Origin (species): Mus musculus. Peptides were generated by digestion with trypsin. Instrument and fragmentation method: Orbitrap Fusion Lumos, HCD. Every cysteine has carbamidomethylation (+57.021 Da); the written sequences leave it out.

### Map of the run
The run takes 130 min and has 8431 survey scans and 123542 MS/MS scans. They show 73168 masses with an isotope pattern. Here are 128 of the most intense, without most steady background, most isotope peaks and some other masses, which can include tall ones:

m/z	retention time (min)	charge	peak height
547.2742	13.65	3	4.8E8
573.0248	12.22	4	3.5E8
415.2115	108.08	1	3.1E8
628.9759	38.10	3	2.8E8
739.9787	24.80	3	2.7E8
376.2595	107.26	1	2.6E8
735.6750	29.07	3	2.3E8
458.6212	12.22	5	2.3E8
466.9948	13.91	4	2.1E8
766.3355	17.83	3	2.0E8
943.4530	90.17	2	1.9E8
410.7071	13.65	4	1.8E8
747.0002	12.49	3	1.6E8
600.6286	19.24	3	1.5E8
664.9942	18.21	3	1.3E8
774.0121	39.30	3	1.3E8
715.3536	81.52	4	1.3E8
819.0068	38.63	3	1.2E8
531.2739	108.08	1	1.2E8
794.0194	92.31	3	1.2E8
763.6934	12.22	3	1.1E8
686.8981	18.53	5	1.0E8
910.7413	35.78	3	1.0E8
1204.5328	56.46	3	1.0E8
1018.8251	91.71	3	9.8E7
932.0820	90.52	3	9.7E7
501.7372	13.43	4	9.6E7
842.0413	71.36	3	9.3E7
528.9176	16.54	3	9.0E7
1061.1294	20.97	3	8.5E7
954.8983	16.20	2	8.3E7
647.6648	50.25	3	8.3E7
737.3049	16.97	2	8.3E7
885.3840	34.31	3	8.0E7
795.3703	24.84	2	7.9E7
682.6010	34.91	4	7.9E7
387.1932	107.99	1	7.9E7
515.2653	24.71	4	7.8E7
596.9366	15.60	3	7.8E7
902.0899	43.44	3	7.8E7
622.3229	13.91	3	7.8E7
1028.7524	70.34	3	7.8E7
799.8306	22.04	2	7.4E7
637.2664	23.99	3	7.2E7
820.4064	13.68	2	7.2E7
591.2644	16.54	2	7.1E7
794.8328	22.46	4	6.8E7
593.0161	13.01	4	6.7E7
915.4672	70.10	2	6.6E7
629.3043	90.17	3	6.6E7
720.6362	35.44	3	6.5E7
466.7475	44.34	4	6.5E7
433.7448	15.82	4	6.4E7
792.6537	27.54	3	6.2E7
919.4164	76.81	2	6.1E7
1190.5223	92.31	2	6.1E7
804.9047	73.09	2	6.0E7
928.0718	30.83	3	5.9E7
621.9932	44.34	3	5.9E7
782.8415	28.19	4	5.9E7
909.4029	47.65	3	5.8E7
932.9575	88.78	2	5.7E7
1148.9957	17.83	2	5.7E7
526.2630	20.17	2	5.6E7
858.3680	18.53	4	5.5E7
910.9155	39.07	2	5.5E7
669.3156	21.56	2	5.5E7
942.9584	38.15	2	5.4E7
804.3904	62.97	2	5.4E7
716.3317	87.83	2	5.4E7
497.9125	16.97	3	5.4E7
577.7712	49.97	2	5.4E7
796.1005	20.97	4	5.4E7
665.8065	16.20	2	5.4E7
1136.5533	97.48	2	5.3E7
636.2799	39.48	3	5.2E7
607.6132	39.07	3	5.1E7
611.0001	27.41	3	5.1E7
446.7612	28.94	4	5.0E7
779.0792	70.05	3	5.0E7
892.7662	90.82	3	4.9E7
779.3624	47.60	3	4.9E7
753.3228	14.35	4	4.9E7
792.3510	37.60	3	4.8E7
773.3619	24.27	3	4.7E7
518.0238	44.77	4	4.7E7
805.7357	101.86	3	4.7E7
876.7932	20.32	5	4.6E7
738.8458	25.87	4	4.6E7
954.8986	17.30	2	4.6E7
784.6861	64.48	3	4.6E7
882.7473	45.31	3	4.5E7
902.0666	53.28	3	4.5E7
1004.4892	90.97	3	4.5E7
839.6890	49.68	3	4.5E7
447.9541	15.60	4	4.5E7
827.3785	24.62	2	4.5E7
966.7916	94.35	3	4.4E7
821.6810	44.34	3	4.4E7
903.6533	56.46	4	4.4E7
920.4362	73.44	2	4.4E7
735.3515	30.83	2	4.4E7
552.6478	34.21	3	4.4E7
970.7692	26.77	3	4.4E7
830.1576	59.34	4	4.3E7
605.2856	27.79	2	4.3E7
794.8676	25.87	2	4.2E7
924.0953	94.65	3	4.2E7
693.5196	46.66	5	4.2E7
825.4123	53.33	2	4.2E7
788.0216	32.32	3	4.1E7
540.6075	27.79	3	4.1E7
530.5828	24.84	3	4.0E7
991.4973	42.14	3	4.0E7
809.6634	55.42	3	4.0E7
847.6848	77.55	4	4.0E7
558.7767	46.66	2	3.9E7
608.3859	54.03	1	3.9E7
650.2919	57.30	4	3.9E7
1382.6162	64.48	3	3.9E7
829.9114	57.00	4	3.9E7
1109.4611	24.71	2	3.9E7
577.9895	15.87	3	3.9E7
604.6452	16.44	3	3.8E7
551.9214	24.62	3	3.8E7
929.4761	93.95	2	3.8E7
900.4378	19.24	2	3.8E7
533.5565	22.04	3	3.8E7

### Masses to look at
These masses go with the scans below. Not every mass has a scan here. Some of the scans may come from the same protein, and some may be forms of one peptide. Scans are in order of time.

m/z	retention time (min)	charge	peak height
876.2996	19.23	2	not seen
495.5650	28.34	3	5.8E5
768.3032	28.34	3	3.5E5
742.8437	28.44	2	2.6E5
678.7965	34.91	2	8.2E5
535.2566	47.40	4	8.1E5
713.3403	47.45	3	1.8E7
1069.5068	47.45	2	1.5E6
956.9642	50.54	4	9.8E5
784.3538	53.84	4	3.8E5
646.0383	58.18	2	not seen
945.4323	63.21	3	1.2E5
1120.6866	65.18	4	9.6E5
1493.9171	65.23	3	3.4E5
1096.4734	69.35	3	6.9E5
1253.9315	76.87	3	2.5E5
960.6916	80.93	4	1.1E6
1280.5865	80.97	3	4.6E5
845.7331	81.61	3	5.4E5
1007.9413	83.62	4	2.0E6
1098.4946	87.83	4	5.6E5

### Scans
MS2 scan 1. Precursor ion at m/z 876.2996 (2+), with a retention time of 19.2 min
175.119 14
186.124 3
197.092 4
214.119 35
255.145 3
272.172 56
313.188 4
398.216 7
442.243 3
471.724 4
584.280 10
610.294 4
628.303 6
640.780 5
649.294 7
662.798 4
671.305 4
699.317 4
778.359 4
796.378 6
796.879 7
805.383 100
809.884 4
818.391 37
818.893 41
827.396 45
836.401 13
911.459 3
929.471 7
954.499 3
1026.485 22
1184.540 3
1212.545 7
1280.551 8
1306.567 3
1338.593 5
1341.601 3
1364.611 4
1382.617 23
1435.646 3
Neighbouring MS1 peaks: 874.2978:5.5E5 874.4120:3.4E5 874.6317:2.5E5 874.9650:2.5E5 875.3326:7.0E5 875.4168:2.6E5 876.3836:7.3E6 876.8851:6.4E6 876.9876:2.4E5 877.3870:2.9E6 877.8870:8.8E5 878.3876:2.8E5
Assignments: none made
Peptide call: no reliable match

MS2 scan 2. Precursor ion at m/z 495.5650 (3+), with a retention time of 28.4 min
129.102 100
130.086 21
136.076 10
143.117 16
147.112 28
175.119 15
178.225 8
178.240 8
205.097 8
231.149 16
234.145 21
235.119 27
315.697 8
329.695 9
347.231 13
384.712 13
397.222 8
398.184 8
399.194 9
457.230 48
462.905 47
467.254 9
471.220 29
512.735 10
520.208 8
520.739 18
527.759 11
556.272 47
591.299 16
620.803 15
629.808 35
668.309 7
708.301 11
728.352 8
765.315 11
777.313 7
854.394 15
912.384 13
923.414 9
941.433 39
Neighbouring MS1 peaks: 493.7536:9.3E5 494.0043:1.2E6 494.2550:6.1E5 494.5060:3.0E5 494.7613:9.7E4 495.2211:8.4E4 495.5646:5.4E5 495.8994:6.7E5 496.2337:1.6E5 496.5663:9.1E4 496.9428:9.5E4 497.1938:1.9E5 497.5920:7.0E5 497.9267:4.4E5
Assignments: y1-H2O 129.10, y1-NH3 130.09, y1 147.11, internal FG 205.10, y2 234.15, y3 347.23, y7-H3PO4²⁺ 399.19, prec-H3PO4³⁺ 462.91, y9-H3PO4²⁺ 471.22, y9²⁺ 520.21, b10-H3PO4²⁺ 520.74, y10-H3PO4²⁺ 527.76, y11-H3PO4²⁺ 556.27, y5 591.30, b12-H3PO4²⁺ 620.80, y12-H3PO4²⁺ 629.81, y6 728.35, y8-H3PO4 854.39, y9-H3PO4 941.43
Peptide call: KFGISGS(+79.97)HEDLSK (confidence 95%)

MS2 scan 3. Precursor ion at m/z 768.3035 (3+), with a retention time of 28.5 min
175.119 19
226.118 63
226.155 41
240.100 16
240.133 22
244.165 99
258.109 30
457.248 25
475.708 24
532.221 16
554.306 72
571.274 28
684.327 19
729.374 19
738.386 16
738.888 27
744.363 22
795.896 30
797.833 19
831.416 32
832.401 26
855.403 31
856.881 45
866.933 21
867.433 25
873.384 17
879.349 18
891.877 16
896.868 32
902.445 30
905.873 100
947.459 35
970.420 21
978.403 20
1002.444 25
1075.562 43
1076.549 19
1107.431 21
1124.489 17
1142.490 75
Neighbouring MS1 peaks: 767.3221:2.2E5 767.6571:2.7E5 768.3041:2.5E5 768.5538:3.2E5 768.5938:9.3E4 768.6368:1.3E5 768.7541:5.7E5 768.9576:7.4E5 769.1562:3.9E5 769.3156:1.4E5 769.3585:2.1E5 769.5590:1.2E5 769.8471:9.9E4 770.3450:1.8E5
Assignments: y1 175.12, y4 457.25, b4 532.22, y5 554.31, y8 855.40, y9 970.42, b8-H3PO4 978.40, b9-H3PO4 1107.43
Peptide call: MREDYDS(+79.97)VEQDGDEPGPQR (confidence 90%)

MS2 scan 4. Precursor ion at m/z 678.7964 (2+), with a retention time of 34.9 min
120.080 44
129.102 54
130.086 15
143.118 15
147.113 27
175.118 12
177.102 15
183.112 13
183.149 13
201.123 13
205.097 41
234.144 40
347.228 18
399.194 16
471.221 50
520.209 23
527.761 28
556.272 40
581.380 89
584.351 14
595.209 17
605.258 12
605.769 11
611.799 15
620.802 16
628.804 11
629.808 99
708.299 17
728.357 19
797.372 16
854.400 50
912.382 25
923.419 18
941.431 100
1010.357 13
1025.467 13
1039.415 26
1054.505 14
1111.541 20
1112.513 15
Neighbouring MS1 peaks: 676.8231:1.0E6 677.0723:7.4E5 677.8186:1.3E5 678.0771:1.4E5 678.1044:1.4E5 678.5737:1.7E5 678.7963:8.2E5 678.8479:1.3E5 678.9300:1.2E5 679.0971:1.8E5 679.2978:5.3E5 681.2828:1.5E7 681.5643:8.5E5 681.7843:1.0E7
Against scan 2, the neutral mass is about 128.09 Da lighter. The peaks in common include that scan's y1, y2, y3, y6 and y9²⁺.
Assignments: imm(F) 120.08, y1-H2O 129.10, y1-NH3 130.09, y1 147.11, a2 177.10, internal IS-H2O 183.11, internal IS 201.12, b2 205.10, y2 234.14, y3 347.23, y7-H3PO4²⁺ 399.19, y9-H3PO4²⁺ 471.22, y9²⁺ 520.21, y10-H3PO4²⁺ 527.76, y11-H3PO4²⁺ 556.27, y11²⁺ 605.26, prec-H3PO4²⁺ 629.81, y6 728.36, y8-H3PO4 854.40, b9-H3PO4 912.38, y9-H3PO4 941.43, b9 1010.36, b10-H3PO4 1025.47, y9 1039.42, y10-H3PO4 1054.51, y11-H3PO4 1111.54
Peptide call: FGISGS(+79.97)HEDLSK (confidence 98%)

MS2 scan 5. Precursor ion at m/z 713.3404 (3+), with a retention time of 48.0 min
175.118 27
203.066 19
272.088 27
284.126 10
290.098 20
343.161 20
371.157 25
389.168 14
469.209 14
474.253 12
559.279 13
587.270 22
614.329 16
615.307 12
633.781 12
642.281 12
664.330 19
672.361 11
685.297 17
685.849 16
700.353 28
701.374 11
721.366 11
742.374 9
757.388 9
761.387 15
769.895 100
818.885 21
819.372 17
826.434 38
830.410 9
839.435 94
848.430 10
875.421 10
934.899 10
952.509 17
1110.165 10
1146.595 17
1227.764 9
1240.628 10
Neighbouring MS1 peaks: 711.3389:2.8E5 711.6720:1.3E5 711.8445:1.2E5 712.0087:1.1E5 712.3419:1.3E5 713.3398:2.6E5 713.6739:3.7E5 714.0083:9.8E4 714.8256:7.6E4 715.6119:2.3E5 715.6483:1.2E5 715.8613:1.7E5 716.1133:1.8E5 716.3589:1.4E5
Assignments: y1 175.12, b2 203.07, b3-H2O 272.09, b3 290.10, b4-H2O 371.16, b4 389.17, y8²⁺ 469.21, internal PASHGH 587.27, y6-H3PO4 614.33, y13-H3PO4²⁺ 685.85, y14-H3PO4²⁺ 721.37, y15-H3PO4²⁺ 769.90, y15²⁺ 818.89, y16-H3PO4²⁺ 826.43, y8-H3PO4 839.44, y16²⁺ 875.42, y11-H3PO4 1146.60
Peptide call: SDSVLPASHGHLPQAGS(+79.97)LER (confidence 99%)

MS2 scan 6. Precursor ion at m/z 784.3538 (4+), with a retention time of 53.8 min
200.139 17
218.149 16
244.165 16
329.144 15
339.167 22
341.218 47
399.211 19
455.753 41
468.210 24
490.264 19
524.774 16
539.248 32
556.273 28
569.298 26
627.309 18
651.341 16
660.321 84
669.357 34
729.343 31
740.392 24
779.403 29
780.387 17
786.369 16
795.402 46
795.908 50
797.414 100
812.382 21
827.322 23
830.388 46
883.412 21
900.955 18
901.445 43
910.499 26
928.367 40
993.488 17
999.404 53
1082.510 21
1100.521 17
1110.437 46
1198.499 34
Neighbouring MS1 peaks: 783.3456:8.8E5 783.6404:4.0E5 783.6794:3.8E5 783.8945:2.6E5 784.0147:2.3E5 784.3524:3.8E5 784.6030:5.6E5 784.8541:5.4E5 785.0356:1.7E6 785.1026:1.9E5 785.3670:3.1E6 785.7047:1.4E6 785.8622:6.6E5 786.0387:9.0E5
Assignments: y2 244.17, y3 341.22, y14²⁺ 795.40, y14²⁺ 13C 795.91, y16²⁺ 900.96
Peptide call: QNSDPTSEGPGPS(+79.97)PNPPSWVRPDNEAPPK (confidence 30%) or QNSDPTS(+79.97)EGPGPSPNPPSWVRPDNEAPPK (confidence 10%) or QNS(+79.97)DPTSEGPGPSPNPPSWVRPDNEAPPK (confidence 10%) or QNSDPT(+79.97)SEGPGPSPNPPSWVRPDNEAPPK (confidence 5%)

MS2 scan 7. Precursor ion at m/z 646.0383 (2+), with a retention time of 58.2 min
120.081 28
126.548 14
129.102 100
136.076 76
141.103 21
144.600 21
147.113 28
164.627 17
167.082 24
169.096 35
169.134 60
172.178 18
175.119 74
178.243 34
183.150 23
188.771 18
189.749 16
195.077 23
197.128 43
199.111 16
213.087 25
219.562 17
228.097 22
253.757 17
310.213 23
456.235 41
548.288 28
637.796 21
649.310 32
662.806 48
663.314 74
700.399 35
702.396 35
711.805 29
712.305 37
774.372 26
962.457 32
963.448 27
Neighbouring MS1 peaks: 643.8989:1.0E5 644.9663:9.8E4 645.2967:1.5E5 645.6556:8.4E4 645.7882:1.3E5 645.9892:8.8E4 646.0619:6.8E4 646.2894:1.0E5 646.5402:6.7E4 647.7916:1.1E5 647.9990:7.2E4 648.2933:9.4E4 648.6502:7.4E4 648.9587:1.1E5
Assignments: none made
Peptide call: unidentified

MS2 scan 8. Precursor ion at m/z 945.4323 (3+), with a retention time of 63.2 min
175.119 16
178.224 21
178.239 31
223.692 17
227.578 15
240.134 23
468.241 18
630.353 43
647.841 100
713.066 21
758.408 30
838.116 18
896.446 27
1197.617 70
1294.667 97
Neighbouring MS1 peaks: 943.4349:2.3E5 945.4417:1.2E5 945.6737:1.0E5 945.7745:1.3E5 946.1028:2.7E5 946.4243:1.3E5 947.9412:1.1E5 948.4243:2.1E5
Assignments: y1 175.12, internal PAA 240.13, y6 630.35, y13²⁺ 647.84, y7 758.41, y12 1197.62, y13 1294.67
Peptide call: QMHVS(+79.97)SVDYGNELPPAAAEQPTSIGR (confidence 25%) or QMHVSS(+79.97)VDYGNELPPAAAEQPTSIGR (confidence 25%) or QMHVSSVDY(+79.97)GNELPPAAAEQPTSIGR (confidence 10%)

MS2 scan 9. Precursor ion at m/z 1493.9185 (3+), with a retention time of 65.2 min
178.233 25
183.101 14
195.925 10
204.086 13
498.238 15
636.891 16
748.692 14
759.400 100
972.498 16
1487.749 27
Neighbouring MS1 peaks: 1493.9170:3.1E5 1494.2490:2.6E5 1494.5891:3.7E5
Assignments: none made
Peptide call: none found

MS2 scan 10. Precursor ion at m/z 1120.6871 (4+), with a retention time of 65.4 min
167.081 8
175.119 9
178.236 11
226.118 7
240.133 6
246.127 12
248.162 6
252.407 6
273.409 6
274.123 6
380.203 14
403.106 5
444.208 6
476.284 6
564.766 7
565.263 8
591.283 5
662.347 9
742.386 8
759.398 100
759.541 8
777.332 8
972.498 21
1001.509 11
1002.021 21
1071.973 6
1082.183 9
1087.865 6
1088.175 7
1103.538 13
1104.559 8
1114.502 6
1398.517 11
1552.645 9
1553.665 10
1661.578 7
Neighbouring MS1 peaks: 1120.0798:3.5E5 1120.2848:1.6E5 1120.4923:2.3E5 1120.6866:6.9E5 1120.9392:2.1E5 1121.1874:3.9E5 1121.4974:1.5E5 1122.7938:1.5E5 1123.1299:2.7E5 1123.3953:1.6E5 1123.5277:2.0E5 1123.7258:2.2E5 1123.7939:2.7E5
Assignments: none made
Peptide call: unassigned

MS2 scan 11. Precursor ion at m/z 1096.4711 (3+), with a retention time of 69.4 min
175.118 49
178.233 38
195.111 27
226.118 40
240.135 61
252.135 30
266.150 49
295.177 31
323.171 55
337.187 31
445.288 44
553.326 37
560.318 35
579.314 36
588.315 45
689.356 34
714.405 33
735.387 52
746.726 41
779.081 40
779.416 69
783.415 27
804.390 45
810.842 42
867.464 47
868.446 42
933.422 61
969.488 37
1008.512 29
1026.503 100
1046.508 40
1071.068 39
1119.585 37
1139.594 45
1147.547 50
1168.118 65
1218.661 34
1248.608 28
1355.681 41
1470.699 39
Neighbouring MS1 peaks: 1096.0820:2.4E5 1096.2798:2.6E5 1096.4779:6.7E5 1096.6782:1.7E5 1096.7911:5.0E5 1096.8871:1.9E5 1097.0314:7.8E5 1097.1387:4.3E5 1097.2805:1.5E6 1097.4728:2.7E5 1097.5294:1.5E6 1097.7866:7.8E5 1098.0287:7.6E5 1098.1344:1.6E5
Assignments: y1 175.12, b3-H2O 295.18, y4 553.33, b14-H3PO4²⁺ 810.84, y6 868.45, y7 969.49, y8-H2O 1008.51, y8 1026.50, y9 1139.59, y11 1355.68, y12 1470.70
Peptide call: ALQQHQHGYDS(+79.97)DEEVDSELGTWEHQLR (confidence 80%) or ALQQHQHGY(+79.97)DSDEEVDSELGTWEHQLR (confidence 10%)

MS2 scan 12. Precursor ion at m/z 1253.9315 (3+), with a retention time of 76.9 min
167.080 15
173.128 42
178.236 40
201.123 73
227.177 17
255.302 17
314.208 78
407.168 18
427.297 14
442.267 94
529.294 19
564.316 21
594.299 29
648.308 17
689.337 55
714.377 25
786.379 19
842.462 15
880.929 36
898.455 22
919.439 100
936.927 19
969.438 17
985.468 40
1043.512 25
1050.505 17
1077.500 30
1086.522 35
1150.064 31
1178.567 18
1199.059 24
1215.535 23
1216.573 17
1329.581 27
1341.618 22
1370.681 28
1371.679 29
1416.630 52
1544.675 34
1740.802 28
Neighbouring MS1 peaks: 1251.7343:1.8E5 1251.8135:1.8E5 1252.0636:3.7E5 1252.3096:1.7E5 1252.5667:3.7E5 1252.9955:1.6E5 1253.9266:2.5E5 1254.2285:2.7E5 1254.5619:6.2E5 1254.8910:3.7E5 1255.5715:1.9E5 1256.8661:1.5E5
Assignments: a2 173.13, b2 201.12, b3 314.21, b4 427.30, y4 442.27, y5 529.29, y7 714.38, y8 842.46, y17-H3PO4²⁺ 880.93, y22-H3PO4²⁺ 1150.06, y22²⁺ 1199.06, y13 1370.68, y13 13C 1371.68
Peptide call: SLLLADSNGYTNLPDVVQPSHS(+79.97)PTENSKGQSPPTK picked at isotope +1 (confidence 60%) or SLLLADSNGYTNLPDVVQPS(+79.97)HSPTENSKGQSPPTK picked at isotope +1 (confidence 25%)

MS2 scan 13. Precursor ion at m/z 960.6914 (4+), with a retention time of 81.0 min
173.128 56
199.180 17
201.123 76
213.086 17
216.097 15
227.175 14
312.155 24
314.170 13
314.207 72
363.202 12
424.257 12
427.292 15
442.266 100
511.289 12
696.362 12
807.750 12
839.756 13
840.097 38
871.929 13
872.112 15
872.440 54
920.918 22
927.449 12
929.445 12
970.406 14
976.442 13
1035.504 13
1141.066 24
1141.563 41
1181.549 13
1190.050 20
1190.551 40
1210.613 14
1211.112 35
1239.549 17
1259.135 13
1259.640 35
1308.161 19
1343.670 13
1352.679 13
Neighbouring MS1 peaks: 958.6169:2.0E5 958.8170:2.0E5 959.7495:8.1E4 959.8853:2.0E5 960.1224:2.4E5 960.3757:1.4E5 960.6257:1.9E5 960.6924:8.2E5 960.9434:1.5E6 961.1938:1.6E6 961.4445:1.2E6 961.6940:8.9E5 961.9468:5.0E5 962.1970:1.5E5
Assignments: a2 173.13, internal LL-CO 199.18, b2 201.12, internal PD 213.09, internal TN 216.10, internal LL 227.18, internal PDV 312.16, internal DVV 314.17, b3 314.21, y4-H2O 424.26, b4 427.29, y4 442.27, y5-H3PO4 511.29, y7-H3PO4 696.36, b9 872.44, y17-H3PO4²⁺ 920.92, b10 1035.50, y22-H3PO4²⁺ 1190.05, y22-H3PO4²⁺ 13C 1190.55, y13-H3PO4 1352.68
Peptide call: SLLLADSN(+0.98)GYTNLPDVVQPS(+79.97)HSPTENSKGQS(+79.97)PPTK (confidence 85%)

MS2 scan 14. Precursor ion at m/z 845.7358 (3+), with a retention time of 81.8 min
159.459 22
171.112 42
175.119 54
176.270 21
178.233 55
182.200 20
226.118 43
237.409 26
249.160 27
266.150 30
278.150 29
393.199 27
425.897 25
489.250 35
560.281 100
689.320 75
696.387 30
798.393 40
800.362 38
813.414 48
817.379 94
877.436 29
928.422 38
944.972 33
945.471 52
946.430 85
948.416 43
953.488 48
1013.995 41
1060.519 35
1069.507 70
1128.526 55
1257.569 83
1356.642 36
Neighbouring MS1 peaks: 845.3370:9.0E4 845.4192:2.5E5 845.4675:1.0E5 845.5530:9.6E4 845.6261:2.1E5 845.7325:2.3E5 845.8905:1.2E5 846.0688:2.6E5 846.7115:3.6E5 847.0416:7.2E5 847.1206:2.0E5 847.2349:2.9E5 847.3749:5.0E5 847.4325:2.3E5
Assignments: b2 171.11, y1 175.12, y4 489.25, y5 560.28, y6 689.32, b6 696.39, y7-NH3 800.36, y7 817.38, y8-H2O 928.42, y16-H3PO4²⁺ 944.97, y16-H3PO4²⁺ 13C 945.47, y8 946.43, b8 953.49, y10-H3PO4 1128.53, y11-H3PO4 1257.57, y12-H3PO4 1356.64
Peptide call: AVIQHFQEKVES(+79.97)LEQEAANER (confidence 99%)

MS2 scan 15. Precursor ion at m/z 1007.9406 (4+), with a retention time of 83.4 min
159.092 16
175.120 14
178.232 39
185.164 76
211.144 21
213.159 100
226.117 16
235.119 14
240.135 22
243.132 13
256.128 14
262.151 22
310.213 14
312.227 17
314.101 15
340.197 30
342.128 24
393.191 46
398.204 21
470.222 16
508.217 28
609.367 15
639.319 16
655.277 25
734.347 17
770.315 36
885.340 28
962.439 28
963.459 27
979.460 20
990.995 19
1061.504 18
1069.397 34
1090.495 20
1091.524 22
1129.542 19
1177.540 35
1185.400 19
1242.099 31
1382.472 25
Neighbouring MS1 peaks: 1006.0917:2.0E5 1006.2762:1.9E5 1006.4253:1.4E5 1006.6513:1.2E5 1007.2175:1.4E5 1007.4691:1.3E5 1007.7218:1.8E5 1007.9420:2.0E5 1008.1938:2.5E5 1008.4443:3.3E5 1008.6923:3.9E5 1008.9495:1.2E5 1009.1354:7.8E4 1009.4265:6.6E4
Assignments: y1 175.12, a2 185.16, internal PL 211.14, b2 213.16, y2 262.15, internal PLV 310.21, b3 312.23, internal PNK 340.20, internal PDE 342.13, y3 393.19, internal PDEK 470.22, y4 508.22, y5 655.28, y6 770.32, y7 885.34, y9-H3PO4 1069.40
Peptide call: LVVPNKGYSSLDQS(+79.97)PDEKPLVALDTDS(+79.97)DDDFDMSR (confidence 40%) or LVVPNKGYS(+79.97)SLDQSPDEKPLVALDTDS(+79.97)DDDFDMSR (confidence 15%) or LVVPNKGYSS(+79.97)LDQSPDEKPLVALDTDS(+79.97)DDDFDMSR (confidence 15%)

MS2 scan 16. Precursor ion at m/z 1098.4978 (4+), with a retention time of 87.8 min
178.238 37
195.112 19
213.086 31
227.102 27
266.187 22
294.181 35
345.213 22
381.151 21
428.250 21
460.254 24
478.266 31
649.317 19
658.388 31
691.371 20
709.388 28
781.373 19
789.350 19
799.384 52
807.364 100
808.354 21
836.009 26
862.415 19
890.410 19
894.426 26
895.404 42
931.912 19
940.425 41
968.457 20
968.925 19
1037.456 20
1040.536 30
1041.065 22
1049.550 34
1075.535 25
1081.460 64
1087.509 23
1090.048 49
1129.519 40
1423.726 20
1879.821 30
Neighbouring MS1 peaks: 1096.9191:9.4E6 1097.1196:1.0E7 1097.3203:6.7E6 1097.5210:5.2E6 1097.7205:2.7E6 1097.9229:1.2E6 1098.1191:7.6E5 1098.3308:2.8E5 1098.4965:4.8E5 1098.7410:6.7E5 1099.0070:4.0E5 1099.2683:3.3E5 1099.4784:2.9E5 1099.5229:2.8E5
Assignments: internal PPV 294.18, y3 345.21, b4 381.15, y4-H3PO4 428.25, internal PPVPS 478.27, internal PPPDLE 649.32, y7-H3PO4 709.39, b8-H2O 781.37, y7-H2O 789.35, b8 799.38, y7 807.36, y8-H3PO4 890.41, b18-NH3²⁺ 931.91, b18²⁺ 940.43, b18 1879.82
Peptide call: EGGHPALHPPPELCSQGDPPVPSPPPDLESYFT(+79.97)PPST(+79.97)PTK picked at isotope +1 (confidence 45%)

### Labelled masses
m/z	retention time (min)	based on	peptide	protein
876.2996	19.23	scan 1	unknown	-
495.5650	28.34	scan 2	KFGISGS(+79.97)HEDLSK	Trpc6
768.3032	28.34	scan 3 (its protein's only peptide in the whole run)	MREDYDS(+79.97)VEQDGDEPGPQR	Rbm8a (rests on one peptide)
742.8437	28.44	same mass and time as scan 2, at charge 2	KFGISGS(+79.97)HEDLSK	Trpc6
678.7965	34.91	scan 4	FGISGS(+79.97)HEDLSK	Trpc6
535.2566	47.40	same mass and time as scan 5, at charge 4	SDSVLPASHGHLPQAGS(+79.97)LER	Mink1
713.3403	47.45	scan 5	SDSVLPASHGHLPQAGS(+79.97)LER	Mink1
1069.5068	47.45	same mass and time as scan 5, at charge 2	SDSVLPASHGHLPQAGS(+79.97)LER	Mink1
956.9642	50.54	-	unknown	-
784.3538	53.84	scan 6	QNSDPTSEGPGPS(+79.97)PNPPSWVRPDNEAPPK (only a guess)	Mink1, if the peptide is right
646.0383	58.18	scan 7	unknown	-
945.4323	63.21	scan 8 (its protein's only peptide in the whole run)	QMHVS(+79.97)SVDYGNELPPAAAEQPTSIGR (only a guess)	Syt6, if the peptide is right (rests on one peptide)
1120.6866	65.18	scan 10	unknown	-
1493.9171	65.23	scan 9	unknown	-
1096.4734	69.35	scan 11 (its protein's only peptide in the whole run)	ALQQHQHGYDS(+79.97)DEEVDSELGTWEHQLR (site uncertain)	Sugp1 (rests on one peptide)
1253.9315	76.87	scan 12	SLLLADSNGYTNLPDVVQPSHS(+79.97)PTENSKGQSPPTK picked at isotope +1 (site uncertain)	Mink1
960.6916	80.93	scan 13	SLLLADSN(+0.98)GYTNLPDVVQPS(+79.97)HSPTENSKGQS(+79.97)PPTK	Mink1
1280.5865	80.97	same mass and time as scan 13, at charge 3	SLLLADSN(+0.98)GYTNLPDVVQPS(+79.97)HSPTENSKGQS(+79.97)PPTK	Mink1
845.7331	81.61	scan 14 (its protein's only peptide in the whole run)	AVIQHFQEKVES(+79.97)LEQEAANER	App (rests on one peptide)
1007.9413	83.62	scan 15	LVVPNKGYSSLDQS(+79.97)PDEKPLVALDTDS(+79.97)DDDFDMSR (only a guess)	Fam219a, if the peptide is right
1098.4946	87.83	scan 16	EGGHPALHPPPELCSQGDPPVPSPPPDLESYFT(+79.97)PPST(+79.97)PTK picked at isotope +1 (only a guess)	Nacad, if the peptide is right

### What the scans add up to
- Scans 2 and 4: 2 peptides of Short transient receptor potential channel 6 (Trpc6, Q61143). These scans cover residues 808-820 of its 930 residues.
- Scans 5, 12 and 13: 2 peptides of Misshapen-like kinase 1 (Mink1, Q9JM52). These scans cover residues 713-732 and 873-907 of its 1308 residues. Scan 6 may belong here too.